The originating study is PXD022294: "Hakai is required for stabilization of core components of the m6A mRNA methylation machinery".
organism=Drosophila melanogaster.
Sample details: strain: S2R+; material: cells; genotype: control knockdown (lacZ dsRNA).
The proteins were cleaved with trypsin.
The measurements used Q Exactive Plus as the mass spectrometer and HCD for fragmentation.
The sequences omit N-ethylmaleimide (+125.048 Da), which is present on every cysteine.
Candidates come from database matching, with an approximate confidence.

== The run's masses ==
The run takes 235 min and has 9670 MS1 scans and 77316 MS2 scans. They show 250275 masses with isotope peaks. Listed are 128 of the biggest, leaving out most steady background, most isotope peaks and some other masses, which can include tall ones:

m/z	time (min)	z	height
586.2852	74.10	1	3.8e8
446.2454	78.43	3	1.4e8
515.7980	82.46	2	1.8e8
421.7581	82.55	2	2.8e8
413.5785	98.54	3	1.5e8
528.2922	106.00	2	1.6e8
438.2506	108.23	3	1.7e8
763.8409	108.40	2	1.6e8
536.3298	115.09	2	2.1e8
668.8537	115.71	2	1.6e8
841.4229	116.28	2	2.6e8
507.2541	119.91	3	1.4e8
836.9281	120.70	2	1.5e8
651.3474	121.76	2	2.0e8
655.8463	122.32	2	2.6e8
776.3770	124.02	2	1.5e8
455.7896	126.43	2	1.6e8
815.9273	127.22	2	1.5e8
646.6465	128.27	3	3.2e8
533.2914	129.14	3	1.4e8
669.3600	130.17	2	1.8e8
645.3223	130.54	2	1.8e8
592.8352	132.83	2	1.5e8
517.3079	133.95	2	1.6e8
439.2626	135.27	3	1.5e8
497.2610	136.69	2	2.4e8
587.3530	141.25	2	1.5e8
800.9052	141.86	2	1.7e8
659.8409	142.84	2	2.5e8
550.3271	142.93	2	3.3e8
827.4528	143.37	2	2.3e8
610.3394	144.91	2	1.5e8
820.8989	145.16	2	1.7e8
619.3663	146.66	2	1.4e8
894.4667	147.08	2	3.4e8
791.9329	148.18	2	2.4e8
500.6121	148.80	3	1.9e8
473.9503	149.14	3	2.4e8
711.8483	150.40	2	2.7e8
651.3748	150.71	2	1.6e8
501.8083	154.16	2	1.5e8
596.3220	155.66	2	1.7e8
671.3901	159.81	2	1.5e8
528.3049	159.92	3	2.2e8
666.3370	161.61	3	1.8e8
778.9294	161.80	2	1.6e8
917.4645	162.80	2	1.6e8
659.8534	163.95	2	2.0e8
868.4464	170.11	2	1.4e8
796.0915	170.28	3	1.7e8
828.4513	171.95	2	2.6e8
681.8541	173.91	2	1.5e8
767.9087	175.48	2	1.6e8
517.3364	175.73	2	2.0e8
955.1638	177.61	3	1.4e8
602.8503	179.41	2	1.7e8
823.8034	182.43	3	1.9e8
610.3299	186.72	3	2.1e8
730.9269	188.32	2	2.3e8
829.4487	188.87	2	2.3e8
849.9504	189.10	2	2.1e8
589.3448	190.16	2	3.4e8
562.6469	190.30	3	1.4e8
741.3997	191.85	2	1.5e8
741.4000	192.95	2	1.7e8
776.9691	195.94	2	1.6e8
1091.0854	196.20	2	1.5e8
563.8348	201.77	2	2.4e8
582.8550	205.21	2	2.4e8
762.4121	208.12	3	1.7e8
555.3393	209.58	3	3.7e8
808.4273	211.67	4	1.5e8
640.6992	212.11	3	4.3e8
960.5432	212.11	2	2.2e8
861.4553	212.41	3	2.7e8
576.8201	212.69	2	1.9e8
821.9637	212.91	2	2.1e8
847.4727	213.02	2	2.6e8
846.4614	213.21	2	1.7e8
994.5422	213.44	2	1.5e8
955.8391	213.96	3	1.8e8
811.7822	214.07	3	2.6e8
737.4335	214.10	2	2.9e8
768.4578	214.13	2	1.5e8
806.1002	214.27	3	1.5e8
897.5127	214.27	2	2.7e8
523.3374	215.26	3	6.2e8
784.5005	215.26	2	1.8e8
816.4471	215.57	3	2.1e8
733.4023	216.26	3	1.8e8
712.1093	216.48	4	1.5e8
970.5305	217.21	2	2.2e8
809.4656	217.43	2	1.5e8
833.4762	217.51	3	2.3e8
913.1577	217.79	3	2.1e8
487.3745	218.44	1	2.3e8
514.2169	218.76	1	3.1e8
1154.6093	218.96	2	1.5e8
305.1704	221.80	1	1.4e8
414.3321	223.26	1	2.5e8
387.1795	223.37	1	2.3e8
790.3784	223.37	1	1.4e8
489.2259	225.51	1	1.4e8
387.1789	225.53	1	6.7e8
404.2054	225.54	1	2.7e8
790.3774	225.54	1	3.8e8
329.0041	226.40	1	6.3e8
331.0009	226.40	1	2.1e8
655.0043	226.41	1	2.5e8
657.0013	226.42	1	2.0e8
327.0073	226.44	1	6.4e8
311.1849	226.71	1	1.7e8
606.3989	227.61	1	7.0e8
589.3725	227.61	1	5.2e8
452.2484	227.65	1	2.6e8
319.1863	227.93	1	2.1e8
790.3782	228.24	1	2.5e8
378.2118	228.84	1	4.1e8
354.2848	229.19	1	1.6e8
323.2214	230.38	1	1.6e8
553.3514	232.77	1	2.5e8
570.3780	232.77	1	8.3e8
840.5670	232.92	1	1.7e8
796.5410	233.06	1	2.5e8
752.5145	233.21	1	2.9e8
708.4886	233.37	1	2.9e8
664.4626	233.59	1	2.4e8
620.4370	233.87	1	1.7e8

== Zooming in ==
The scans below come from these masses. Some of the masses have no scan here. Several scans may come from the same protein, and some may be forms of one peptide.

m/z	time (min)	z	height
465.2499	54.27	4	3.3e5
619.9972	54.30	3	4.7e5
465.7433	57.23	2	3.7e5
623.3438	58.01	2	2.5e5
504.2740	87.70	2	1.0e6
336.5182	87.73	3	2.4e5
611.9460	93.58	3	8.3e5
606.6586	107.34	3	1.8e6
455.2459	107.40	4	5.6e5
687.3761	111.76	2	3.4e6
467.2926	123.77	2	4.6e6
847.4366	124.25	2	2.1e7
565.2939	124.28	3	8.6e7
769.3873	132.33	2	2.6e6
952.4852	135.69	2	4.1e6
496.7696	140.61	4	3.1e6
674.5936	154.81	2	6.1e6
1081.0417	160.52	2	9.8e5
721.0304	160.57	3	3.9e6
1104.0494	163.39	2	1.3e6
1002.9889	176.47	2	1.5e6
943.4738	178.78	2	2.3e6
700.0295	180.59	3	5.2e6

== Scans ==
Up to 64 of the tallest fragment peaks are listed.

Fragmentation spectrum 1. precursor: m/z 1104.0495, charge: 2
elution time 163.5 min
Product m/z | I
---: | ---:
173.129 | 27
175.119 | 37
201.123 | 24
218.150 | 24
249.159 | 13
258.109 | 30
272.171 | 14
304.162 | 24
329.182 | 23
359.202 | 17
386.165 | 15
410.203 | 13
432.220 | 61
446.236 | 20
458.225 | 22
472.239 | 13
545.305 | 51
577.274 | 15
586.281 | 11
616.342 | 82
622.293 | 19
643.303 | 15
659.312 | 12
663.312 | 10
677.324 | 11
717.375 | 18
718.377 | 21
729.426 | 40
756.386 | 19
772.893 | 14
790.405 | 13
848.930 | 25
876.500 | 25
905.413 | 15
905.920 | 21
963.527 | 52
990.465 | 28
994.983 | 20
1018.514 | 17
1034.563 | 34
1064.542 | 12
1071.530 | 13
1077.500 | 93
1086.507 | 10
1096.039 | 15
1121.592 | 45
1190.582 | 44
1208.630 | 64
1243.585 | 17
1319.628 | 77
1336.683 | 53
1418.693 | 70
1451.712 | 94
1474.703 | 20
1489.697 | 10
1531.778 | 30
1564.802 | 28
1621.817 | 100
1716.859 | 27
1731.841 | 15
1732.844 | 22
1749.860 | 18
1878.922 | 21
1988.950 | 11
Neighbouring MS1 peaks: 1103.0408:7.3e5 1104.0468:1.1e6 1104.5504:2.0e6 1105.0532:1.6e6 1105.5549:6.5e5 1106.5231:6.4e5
Peak annotations:
mz,ion
173.129,a2
175.119,y1
201.123,b2
258.109,internal QE
304.162,y2
329.182,b3
386.165,internal QEQ
432.220,y3
458.225,b4
545.305,y4
586.281,b5
616.342,y5
643.303,b6
729.426,y6
756.386,b7
876.500,y7
963.527,y8
994.983,y18-H2O^2+
1034.563,y9
1086.507,b10
1121.592,y10
1208.630,y11
1336.683,y12
1451.712,y13
1564.802,y14
1621.817,y15
1732.844,y16-NH3
1878.922,y17
Top hit: SLQEQGLDQSSASFLALQER
P(correct): 99%
Source protein: 309 kDa centrosomal protein (Plp, Q6UBD8)

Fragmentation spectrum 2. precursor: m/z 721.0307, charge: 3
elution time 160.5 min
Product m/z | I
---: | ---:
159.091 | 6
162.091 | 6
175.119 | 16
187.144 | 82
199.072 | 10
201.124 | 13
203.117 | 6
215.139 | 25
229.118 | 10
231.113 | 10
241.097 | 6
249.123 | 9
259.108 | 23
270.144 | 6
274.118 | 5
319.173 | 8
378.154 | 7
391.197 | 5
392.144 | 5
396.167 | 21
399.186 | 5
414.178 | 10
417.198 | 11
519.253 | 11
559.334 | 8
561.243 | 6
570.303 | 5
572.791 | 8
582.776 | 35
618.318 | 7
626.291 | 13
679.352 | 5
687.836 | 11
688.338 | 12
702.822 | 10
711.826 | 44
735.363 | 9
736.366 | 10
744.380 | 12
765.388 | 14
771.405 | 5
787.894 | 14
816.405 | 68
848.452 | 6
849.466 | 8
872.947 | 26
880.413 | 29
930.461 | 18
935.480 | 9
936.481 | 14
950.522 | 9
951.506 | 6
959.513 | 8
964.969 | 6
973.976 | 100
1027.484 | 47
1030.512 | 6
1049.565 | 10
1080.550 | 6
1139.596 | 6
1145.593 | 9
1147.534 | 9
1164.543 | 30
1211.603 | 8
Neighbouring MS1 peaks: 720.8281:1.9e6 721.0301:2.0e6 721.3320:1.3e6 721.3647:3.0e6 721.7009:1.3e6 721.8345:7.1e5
Peak annotations:
mz,ion
175.119,y1
187.144,a2
201.124,internal LS
215.139,b2
229.118,internal DI
399.186,b4-H2O
417.198,b4
559.334,y4
572.791,y9^2+
687.836,y11^2+
688.338,y11^2+ isotope
744.380,y12^2+
771.405,y6
787.894,y13^2+
816.405,y14^2+
872.947,y15^2+
930.461,y16^2+
964.969,y17-H2O^2+
973.976,y17^2+
1030.512,y18^2+
Top hit: TLSDIGSITEFPEPDVERR
P(correct): 99%
Source protein: 309 kDa centrosomal protein (Plp, Q6UBD8)

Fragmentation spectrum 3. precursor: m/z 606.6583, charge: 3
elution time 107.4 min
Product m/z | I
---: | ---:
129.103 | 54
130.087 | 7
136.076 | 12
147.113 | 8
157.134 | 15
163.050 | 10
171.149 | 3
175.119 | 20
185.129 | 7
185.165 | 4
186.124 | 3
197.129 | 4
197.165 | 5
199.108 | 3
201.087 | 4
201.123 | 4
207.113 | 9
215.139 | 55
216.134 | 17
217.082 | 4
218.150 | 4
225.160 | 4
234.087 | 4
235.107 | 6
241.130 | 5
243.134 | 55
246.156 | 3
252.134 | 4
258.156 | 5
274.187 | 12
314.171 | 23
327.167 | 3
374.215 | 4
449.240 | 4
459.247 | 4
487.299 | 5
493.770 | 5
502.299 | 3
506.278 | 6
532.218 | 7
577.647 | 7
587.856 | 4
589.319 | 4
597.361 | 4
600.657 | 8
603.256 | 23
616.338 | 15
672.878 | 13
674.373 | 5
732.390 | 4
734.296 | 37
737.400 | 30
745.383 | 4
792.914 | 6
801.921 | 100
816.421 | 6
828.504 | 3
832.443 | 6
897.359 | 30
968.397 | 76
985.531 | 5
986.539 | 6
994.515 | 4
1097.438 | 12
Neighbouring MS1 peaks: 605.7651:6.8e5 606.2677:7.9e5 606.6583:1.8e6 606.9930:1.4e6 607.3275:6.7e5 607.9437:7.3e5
Peak annotations:
mz,ion
175.119,y1
199.108,b2-NH3
216.134,b2
274.187,y2
327.167,b3-H2O
502.299,y4
577.647,y14^3+
600.657,precursor-H2O^3+
616.338,y10^2+
672.878,y11^2+
732.390,y6
737.400,y12^2+
792.914,y13-H2O^2+
801.921,y13^2+
Top hit: SKEEITRLETEVEVR
P(correct): 99%
Source protein: 309 kDa centrosomal protein (Plp, Q6UBD8)
Further peaks fit a co-eluting peptide: LEAYMACER, charge 2, m/z 605.76; its peaks: b2 243.134, b3 314.171, y3 532.218, y4 603.256, y5 734.296, y6 897.359, y7 968.397, y8 1097.438

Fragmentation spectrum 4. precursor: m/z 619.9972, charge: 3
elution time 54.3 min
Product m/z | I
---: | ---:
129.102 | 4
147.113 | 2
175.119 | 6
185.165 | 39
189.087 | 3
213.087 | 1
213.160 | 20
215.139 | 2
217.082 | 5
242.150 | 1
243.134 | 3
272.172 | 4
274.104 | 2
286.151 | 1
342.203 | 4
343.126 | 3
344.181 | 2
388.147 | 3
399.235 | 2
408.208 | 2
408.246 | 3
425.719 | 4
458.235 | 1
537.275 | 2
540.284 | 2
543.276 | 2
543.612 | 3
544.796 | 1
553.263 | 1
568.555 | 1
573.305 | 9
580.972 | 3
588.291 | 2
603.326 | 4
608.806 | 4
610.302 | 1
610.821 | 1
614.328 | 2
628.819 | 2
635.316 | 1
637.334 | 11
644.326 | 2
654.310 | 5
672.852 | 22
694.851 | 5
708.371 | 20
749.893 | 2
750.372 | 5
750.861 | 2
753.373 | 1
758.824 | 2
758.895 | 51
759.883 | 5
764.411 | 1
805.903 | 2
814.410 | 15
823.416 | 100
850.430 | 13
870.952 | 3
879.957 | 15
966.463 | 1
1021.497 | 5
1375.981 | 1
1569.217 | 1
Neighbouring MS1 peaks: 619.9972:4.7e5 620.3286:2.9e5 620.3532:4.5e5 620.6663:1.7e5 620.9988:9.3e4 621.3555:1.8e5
Peak annotations:
mz,ion
129.102,y1-H2O
147.113,y1
185.165,a2
213.160,b2
215.139,internal LE-CO
243.134,internal LE
274.104,internal ASD
286.151,internal RE
342.203,b3
344.181,internal LET
408.246,y6^2+
544.796,y9^2+
573.305,y10^2+
628.819,y11-NH3^2+
637.334,y11^2+
672.852,y12^2+
708.371,y13^2+
749.893,y14-H2O^2+
753.373,b8-NH3
758.895,y14^2+
814.410,y15-H2O^2+
823.416,y15^2+
870.952,y16-H2O^2+
879.957,y16^2+
Top hit: VLETAAQGASDRENLRK
P(correct): 99%
Source protein: 309 kDa centrosomal protein (Plp, Q6UBD8)

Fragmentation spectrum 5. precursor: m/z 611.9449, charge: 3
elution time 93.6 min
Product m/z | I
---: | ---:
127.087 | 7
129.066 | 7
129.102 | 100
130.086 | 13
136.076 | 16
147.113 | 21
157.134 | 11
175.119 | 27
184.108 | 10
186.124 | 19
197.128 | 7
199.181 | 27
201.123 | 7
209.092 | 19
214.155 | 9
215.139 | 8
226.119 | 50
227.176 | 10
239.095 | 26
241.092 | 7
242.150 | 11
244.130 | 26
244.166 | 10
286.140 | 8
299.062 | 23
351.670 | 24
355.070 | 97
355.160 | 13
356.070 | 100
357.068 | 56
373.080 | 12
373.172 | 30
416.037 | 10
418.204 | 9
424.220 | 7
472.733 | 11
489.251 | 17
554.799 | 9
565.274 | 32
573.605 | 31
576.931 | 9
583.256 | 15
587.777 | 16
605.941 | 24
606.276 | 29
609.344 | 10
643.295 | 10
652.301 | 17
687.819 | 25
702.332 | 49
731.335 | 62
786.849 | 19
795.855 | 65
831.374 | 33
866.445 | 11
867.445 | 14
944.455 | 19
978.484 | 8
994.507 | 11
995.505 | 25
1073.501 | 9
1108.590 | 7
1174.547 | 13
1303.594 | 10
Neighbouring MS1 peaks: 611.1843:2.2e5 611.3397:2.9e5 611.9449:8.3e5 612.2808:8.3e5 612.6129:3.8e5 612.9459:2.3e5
Peak annotations:
mz,ion
175.119,y1
226.119,b2-H2O
244.130,b2
351.670,y5^2+
355.160,b3-H2O
373.172,b3
418.204,y3
472.733,y7^2+
565.274,y4
573.605,y14^3+
587.777,y9^2+
605.941,precursor-H2O^3+
606.276,precursor-NH3^3+
643.295,y10-H2O^2+
652.301,y10^2+
687.819,y11^2+
702.332,y5
731.335,y12^2+
786.849,y13-H2O^2+
795.855,y13^2+
831.374,y6
944.455,y7
1073.501,y8
1174.547,y9
1303.594,y10
Top hit: DKESAETELEHFNER
P(correct): 99%
Source protein: 309 kDa centrosomal protein (Plp, Q6UBD8)

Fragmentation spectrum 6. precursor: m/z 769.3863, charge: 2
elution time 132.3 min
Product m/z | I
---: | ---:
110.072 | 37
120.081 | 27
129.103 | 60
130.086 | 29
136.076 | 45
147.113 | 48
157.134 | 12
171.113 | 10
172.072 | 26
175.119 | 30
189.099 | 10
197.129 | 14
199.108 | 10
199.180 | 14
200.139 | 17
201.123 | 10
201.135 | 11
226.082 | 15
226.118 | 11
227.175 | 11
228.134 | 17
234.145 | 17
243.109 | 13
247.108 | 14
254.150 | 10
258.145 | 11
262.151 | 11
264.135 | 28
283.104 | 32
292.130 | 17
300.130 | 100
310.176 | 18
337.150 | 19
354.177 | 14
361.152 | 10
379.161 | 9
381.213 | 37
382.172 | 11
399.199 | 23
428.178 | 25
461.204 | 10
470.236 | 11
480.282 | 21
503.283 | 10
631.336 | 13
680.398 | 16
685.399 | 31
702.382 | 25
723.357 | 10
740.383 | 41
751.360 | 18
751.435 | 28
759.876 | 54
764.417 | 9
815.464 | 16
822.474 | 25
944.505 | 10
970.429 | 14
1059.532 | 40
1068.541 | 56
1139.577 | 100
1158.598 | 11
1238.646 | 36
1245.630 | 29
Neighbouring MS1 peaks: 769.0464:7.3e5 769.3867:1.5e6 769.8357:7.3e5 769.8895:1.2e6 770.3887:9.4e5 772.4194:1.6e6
Peak annotations:
mz,ion
129.103,y1-H2O
130.086,y1-NH3
136.076,immonium Y
147.113,y1
258.145,y2-H2O
264.135,a2
292.130,b2
361.152,b3-H2O
379.161,b3
461.204,b4-NH3
503.283,y4
631.336,y5
702.382,y6
759.876,precursor-H2O^2+
815.464,y7
944.505,y8
1059.532,y9
1158.598,y10
1245.630,y11
Top hit: QYSVDEIAQQVEK with an M+1 precursor
P(correct): 90%
Source protein: 309 kDa centrosomal protein (Plp, Q6UBD8)

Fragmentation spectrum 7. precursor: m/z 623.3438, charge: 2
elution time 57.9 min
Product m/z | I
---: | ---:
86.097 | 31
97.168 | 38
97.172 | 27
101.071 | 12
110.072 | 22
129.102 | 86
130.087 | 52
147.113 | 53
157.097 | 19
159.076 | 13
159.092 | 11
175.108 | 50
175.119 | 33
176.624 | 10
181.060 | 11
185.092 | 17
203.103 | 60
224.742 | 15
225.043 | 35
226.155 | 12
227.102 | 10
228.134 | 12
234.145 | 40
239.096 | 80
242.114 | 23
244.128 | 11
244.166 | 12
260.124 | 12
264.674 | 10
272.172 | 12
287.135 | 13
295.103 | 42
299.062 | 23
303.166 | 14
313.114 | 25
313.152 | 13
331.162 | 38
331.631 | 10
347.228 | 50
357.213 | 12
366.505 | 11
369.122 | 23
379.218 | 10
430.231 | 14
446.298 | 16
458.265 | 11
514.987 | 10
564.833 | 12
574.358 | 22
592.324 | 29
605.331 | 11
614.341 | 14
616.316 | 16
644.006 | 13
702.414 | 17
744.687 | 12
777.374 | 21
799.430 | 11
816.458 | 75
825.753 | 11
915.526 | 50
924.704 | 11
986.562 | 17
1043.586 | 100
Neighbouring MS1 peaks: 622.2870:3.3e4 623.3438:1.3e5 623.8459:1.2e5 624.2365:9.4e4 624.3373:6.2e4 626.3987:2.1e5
Peak annotations:
mz,ion
86.097,immonium L/I
101.071,immonium Q
129.102,y1-H2O
130.087,y1-NH3
147.113,y1
159.076,internal TG
175.108,a2
185.092,b2-H2O
203.103,b2
228.134,internal QV
234.145,y2
242.114,b3-H2O
260.124,b3
303.166,a4
313.152,b4-H2O
331.162,b4
347.228,y3
430.231,b5
446.298,y4
458.265,y8^2+
574.358,y5
614.341,precursor-H2O^2+
702.414,y6
799.430,y7-NH3
816.458,y7
915.526,y8
986.562,y9
1043.586,y10
Top hit: TTGAVNQQVLSK
P(correct): 99%
Source protein: 309 kDa centrosomal protein (Plp, Q6UBD8)

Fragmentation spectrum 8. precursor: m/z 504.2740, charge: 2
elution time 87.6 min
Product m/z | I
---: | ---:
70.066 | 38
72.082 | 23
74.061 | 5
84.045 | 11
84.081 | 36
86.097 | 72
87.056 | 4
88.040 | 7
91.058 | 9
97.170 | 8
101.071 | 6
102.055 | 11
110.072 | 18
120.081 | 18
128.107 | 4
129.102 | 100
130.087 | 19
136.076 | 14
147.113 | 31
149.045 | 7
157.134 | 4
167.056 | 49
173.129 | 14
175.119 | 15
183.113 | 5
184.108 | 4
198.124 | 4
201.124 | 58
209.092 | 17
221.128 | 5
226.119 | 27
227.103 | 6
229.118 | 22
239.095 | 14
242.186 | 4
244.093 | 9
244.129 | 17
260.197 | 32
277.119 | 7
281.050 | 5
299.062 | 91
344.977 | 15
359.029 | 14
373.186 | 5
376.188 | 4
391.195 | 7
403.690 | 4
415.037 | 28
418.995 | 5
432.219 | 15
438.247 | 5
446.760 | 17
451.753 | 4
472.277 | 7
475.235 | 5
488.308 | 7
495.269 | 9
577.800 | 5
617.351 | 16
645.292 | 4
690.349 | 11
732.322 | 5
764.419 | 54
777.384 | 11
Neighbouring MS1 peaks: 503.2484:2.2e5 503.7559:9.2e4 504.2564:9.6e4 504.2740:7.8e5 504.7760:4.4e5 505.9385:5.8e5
Peak annotations:
mz,ion
72.082,immonium V
84.045,immonium E-H2O
84.081,immonium K-NH3
86.097,immonium L/I
88.040,a1
102.055,immonium E
120.081,immonium F
129.102,y1-H2O
130.087,y1-NH3
147.113,y1
226.119,b2-H2O
227.103,b2-NH3
242.186,y2-H2O
244.129,b2
260.197,y2
373.186,b3-H2O
376.188,internal FEV
391.195,b3
438.247,y7-NH3^2+
446.760,y7^2+
488.308,y4
495.269,precursor-H2O^2+
617.351,y5
764.419,y6
Top hit: DKFEVELK
P(correct): 99%
Source protein: 309 kDa centrosomal protein (Plp, Q6UBD8)

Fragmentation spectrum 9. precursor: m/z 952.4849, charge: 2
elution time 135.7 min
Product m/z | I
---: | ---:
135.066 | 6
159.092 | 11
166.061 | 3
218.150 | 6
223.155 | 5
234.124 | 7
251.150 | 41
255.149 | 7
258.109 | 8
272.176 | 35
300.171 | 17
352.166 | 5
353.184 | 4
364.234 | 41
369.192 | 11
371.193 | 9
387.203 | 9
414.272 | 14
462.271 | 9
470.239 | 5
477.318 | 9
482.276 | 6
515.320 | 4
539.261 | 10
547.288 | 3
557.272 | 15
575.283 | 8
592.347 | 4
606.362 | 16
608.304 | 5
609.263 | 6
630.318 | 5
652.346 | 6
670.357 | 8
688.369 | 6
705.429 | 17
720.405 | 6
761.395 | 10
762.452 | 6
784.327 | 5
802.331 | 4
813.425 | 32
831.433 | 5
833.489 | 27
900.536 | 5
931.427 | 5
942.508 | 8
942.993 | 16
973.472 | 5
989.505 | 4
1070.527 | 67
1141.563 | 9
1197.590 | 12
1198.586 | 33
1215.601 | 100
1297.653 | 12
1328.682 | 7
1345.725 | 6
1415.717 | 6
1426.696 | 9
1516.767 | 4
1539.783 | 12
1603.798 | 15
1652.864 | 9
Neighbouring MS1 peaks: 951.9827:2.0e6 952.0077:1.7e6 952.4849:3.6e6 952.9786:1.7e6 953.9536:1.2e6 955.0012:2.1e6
Peak annotations: none made
Top hit: unknown

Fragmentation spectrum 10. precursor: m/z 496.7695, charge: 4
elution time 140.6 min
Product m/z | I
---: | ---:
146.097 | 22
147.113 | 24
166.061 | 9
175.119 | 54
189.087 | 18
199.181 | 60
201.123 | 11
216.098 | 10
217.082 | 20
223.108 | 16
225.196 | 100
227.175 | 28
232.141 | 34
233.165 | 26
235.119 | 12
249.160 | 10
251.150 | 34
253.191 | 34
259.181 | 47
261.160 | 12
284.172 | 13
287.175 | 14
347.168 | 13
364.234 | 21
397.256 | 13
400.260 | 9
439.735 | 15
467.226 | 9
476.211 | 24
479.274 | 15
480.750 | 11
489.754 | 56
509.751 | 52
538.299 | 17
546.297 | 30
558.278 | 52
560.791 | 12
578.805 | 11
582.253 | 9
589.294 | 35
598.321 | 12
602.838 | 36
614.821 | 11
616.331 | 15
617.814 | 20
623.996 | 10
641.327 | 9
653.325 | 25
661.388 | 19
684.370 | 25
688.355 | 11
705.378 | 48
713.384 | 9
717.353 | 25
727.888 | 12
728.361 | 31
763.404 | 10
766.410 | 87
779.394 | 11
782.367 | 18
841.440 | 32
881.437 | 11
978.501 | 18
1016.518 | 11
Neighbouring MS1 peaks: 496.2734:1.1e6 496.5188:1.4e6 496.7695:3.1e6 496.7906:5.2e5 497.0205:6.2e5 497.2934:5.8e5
Peak annotations:
mz,ion
147.113,y1
284.172,y2
364.234,internal LLH
397.256,y3
467.226,internal HLSE
480.750,y8-H2O^2+
489.754,y8^2+
546.297,y9^2+
598.321,b6-H2O
602.838,y10^2+
616.331,b6
623.996,y16^3+
641.327,y5
684.370,y11^2+
727.888,y12^2+
728.361,y6
763.404,y13^2+
779.394,b7
841.440,y7
978.501,y8
Top hit: LKSEASYLLHLSEDLHK with an M+1 precursor
P(correct): 99%
Source protein: 309 kDa centrosomal protein (Plp, Q6UBD8)

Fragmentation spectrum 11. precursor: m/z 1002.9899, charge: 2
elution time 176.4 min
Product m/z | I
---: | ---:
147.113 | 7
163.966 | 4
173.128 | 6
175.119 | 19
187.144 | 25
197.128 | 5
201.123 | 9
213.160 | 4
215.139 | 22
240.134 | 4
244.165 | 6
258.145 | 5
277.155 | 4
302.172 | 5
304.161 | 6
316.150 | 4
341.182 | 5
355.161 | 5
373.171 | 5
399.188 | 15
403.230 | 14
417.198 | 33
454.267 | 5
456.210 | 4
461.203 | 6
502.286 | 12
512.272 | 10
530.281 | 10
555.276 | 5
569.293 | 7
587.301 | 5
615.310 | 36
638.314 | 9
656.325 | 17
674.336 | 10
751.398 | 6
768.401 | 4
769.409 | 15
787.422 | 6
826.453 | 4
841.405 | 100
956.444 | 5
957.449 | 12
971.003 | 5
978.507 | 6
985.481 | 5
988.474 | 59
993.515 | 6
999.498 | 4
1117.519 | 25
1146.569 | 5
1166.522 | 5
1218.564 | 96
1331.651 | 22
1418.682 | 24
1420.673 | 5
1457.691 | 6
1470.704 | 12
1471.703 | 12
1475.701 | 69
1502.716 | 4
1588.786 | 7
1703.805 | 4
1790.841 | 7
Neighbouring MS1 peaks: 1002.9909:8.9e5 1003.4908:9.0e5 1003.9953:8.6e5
Relative to scan 2, the neutral mass is about 156.11 Da lighter. Shared peaks include scan 2's b2, b4 and y1. Shifted by that mass: scan 2's y4 to 403.230 (y3 here), y6 to 615.310 (y5 here).
Peak annotations:
mz,ion
173.128,internal LS-CO
175.119,y1
187.144,a2
197.128,b2-H2O
201.123,internal LS
215.139,b2
240.134,internal IGS-H2O
258.145,internal IGS
302.172,b3
304.161,y2
316.150,internal LSD
373.171,internal SDIG
399.188,b4-H2O
403.230,y3
417.198,b4
502.286,a5
512.272,b5-H2O
530.281,b5
569.293,b6-H2O
587.301,b6
615.310,y5
656.325,b7-H2O
674.336,b7
769.409,b8-H2O
787.422,b8
841.405,y7
988.474,y8
999.498,b10-H2O
1117.519,y9
1146.569,b11-H2O
1218.564,y10
1331.651,y11
1418.682,y12
1457.691,y13-H2O
1475.701,y13
1588.786,y14
1703.805,y15
1790.841,y16
Top hit: TLSDIGSITEFPEPDVER
P(correct): 99%
Source protein: 309 kDa centrosomal protein (Plp, Q6UBD8)

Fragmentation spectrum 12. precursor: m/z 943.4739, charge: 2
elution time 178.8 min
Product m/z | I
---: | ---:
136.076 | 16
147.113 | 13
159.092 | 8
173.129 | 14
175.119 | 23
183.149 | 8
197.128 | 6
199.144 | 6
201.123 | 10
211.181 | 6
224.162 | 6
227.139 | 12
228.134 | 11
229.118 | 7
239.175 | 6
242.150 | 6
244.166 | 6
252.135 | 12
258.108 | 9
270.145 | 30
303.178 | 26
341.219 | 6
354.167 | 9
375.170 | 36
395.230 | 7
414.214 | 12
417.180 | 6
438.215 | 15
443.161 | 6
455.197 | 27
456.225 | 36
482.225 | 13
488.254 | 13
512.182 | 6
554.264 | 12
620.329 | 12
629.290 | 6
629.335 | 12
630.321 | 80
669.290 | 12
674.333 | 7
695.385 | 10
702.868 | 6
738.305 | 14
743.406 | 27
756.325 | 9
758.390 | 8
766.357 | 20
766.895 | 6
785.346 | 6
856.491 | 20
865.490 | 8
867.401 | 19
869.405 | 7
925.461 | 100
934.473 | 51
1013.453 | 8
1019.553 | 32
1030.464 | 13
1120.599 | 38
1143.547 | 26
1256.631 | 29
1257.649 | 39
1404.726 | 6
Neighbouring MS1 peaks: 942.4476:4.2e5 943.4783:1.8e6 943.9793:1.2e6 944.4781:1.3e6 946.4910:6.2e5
Peak annotations:
mz,ion
136.076,immonium Y
175.119,y1
197.128,a2
258.108,internal EQ
303.178,y2
354.167,b3
414.214,y3-H2O
482.225,b4
620.329,y10-H2O^2+
629.290,b5
629.335,y10^2+
630.321,y5
702.868,y11^2+
743.406,y6
758.390,y12-NH3^2+
766.357,b6
766.895,y12^2+
856.491,y7
867.401,b7
934.473,precursor-H2O^2+
1019.553,y8
1030.464,b8
1120.599,y9
1143.547,b9
1256.631,b10
1257.649,y10
1404.726,y11
Top hit: [Gln->pyro-Glu]-QIEQFHTYLLPTEQR
P(correct): 99%
Source protein: 309 kDa centrosomal protein (Plp, Q6UBD8)

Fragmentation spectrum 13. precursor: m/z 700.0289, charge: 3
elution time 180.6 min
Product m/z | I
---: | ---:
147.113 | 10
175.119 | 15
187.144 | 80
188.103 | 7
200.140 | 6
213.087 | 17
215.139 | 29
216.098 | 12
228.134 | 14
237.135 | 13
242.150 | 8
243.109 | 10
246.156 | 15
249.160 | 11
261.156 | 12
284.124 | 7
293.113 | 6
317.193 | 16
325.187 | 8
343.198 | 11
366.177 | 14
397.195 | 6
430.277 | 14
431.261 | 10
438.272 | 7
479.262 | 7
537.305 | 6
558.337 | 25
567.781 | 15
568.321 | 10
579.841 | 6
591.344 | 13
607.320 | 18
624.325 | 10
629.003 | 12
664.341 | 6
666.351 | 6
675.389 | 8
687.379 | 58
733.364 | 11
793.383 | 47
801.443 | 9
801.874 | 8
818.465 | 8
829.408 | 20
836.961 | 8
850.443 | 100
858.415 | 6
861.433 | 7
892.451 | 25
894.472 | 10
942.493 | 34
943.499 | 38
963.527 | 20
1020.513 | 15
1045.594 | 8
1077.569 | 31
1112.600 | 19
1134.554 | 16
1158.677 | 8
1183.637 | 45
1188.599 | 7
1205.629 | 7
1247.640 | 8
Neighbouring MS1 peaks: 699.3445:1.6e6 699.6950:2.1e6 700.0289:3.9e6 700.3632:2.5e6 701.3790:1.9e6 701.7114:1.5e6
Peak annotations:
mz,ion
175.119,y1
200.140,internal VQ-CO
228.134,internal VQ
237.135,b2
242.150,internal LQ
243.109,internal QN
246.156,y2
293.113,internal YE
317.193,y3
366.177,b3
397.195,b7^2+
430.277,y4
479.262,b4
558.337,y5
567.781,b10^2+
607.320,b5
624.325,b11^2+
664.341,b6
687.379,y6
793.383,b7
850.443,y7
892.451,b8
963.527,y8
1020.513,b9
1077.569,y9
1134.554,b10
1188.599,y10-NH3
1205.629,y10
1247.640,b11
Top hit: VHELQGEVQNLYEQLAAR with an M+1 precursor
P(correct): 99%
Source protein: 309 kDa centrosomal protein (Plp, Q6UBD8)

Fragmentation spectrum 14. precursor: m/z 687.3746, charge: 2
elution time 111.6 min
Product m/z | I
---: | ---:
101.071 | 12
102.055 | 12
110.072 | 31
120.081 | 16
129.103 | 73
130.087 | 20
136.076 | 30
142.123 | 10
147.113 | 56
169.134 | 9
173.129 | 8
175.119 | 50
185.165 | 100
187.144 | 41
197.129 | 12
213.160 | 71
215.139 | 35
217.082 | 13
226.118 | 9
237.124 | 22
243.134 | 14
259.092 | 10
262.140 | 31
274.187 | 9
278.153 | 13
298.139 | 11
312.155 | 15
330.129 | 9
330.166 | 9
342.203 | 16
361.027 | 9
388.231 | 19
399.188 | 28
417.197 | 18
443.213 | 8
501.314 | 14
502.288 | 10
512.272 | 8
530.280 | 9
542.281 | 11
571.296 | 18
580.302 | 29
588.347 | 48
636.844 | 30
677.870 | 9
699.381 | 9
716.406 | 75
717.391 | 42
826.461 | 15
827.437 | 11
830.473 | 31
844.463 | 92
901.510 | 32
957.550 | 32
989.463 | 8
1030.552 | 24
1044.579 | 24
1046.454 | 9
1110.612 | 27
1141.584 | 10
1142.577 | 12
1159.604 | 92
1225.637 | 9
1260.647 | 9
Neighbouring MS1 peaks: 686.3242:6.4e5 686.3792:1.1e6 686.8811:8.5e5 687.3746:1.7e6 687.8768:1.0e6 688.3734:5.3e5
Peak annotations:
mz,ion
101.071,immonium Q
175.119,y1
187.144,a2
197.129,b2-H2O
215.139,b2
217.082,internal TD
274.187,y2
312.155,b3-H2O
330.166,b3
388.231,y3
399.188,b4-H2O
417.197,b4
501.314,y4
502.288,a5
512.272,b5-H2O
530.280,b5
571.296,y10-H2O^2+
580.302,y10^2+
588.347,y5
699.381,y6-NH3
716.406,y6
826.461,y7-H2O
827.437,y7-NH3
844.463,y7
957.550,y8
1044.579,y9
1141.584,y10-H2O
1142.577,y10-NH3
1159.604,y10
1260.647,y11
Top hit: LTDSLQQSLNVR
P(correct): 99%
Source protein: 309 kDa centrosomal protein (Plp, Q6UBD8)

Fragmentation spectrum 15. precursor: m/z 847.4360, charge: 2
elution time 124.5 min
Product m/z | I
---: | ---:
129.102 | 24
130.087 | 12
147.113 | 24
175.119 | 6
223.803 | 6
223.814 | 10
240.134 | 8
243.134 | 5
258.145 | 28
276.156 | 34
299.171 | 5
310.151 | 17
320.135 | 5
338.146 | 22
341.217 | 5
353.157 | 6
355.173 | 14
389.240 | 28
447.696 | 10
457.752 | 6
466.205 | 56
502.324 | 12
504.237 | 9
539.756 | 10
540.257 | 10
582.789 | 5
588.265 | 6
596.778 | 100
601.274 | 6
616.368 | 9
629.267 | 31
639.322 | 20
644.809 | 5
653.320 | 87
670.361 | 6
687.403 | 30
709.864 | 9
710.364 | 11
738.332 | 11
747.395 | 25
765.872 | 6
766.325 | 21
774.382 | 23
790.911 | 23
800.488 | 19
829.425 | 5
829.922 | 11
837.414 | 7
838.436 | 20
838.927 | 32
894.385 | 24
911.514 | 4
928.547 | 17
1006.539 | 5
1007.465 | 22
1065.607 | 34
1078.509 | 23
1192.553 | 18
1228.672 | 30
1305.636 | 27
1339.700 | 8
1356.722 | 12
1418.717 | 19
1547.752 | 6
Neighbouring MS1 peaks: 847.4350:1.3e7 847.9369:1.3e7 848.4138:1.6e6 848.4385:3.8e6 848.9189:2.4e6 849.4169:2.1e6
Peak annotations:
mz,ion
129.102,y1-H2O
130.087,y1-NH3
147.113,y1
243.134,internal LE
258.145,y2-H2O
276.156,y2
299.171,internal IAN
310.151,a3
320.135,b3-H2O
338.146,b3
341.217,internal NLL
353.157,internal SHQ
389.240,y3
447.696,b7^2+
466.205,b4
502.324,y4
504.237,b8^2+
539.756,b9^2+
540.257,b9^2+ isotope
588.265,b10-NH3^2+
596.778,b10^2+
601.274,a5
616.368,y5
629.267,b5
644.809,b11-NH3^2+
653.320,b11^2+
687.403,y6
709.864,b12^2+
710.364,b12^2+ isotope
738.332,a6
747.395,y12^2+
765.872,b13-NH3^2+
766.325,b6
774.382,b13^2+
790.911,y13^2+
800.488,y7
838.436,precursor-H2O^2+
838.927,precursor-NH3^2+
894.385,b7
911.514,y8-NH3
928.547,y8
1007.465,b8
1065.607,y9
1078.509,b9
1192.553,b10
1228.672,y10
1305.636,b11
1339.700,y11-NH3
1356.722,y11
1418.717,b12
1547.752,b13
Top hit: [Acetyl]-ASHQYHQIANLLEK
P(correct): 99%
Source protein: Cullin-associated NEDD8-dissociated protein 1 (Cand1, Q9VKY2)

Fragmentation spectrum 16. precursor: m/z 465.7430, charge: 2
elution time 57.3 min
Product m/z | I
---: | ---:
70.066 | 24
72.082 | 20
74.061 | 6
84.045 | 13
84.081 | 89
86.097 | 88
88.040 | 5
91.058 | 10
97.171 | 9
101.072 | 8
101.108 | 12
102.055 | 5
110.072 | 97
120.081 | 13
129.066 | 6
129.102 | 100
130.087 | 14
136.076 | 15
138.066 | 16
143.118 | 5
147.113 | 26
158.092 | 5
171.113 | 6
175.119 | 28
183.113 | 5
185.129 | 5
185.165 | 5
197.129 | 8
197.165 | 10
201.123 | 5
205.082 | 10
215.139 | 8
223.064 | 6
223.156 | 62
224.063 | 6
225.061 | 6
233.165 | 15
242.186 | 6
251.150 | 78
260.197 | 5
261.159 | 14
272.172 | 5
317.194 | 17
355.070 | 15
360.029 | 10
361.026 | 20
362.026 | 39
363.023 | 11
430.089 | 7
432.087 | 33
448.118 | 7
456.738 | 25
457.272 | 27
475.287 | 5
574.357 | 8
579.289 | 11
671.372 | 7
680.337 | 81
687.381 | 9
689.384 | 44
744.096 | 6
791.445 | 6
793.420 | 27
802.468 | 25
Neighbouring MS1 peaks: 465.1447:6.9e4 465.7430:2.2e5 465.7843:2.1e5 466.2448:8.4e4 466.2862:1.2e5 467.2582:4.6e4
Peak annotations:
mz,ion
74.061,immonium T
86.097,immonium L/I
88.040,immonium D
110.072,immonium H
120.081,immonium F
158.092,y1-NH3
175.119,y1
197.129,internal LT-H2O
215.139,internal LT
223.156,a2
251.150,b2
317.194,y3
456.738,precursor-H2O^2+
579.289,y5
680.337,y6
793.420,y7
Top hit: HLTFDAAR
P(correct): 85%
Source protein: 309 kDa centrosomal protein (Plp, Q6UBD8)
Further peaks fit a co-eluting peptide: KIDVSQIK, charge 2, m/z 465.78; its peaks: y1 147.113, b2 242.186, y2 260.197, y4 475.287, y5 574.357, b6 671.372, y6 689.384, y7 802.468

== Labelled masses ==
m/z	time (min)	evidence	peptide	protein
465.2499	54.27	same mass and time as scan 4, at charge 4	VLETAAQGASDRENLRK	Plp
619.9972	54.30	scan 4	VLETAAQGASDRENLRK	Plp
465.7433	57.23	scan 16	HLTFDAAR	Plp
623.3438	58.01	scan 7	TTGAVNQQVLSK	Plp
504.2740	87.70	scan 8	DKFEVELK	Plp
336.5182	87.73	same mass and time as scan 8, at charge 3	DKFEVELK	Plp
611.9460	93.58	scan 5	DKESAETELEHFNER	Plp
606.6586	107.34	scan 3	SKEEITRLETEVEVR	Plp
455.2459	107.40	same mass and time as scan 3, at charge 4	SKEEITRLETEVEVR	Plp
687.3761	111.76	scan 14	LTDSLQQSLNVR	Plp
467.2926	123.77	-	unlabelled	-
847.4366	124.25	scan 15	[Acetyl]-ASHQYHQIANLLEK	Cand1
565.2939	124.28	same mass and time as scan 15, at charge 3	[Acetyl]-ASHQYHQIANLLEK	Cand1
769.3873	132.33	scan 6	QYSVDEIAQQVEK with an M+1 precursor	Plp
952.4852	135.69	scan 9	unlabelled	-
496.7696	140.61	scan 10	LKSEASYLLHLSEDLHK with an M+1 precursor	Plp
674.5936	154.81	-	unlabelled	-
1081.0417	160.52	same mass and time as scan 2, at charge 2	TLSDIGSITEFPEPDVERR	Plp
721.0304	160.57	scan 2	TLSDIGSITEFPEPDVERR	Plp
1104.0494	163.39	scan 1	SLQEQGLDQSSASFLALQER	Plp
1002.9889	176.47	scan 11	TLSDIGSITEFPEPDVER	Plp
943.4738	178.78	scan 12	[Gln->pyro-Glu]-QIEQFHTYLLPTEQR	Plp
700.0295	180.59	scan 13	VHELQGEVQNLYEQLAAR with an M+1 precursor	Plp

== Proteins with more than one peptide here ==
- Scans 1, 2, 3, 4, 5, 6, 7, 8, 10, 11, 12, 13, 14 and 16: 14 peptides of 309 kDa centrosomal protein (Plp, Q6UBD8). These scans cover residues 528-539, 646-660, 988-995, 1113-1129, 1160-1171, 1285-1304, 1436-1443, 1684-1701, 1715-1729, 1828-1846, 2026-2042, 2112-2124 and 2354-2368 of its 2726 residues.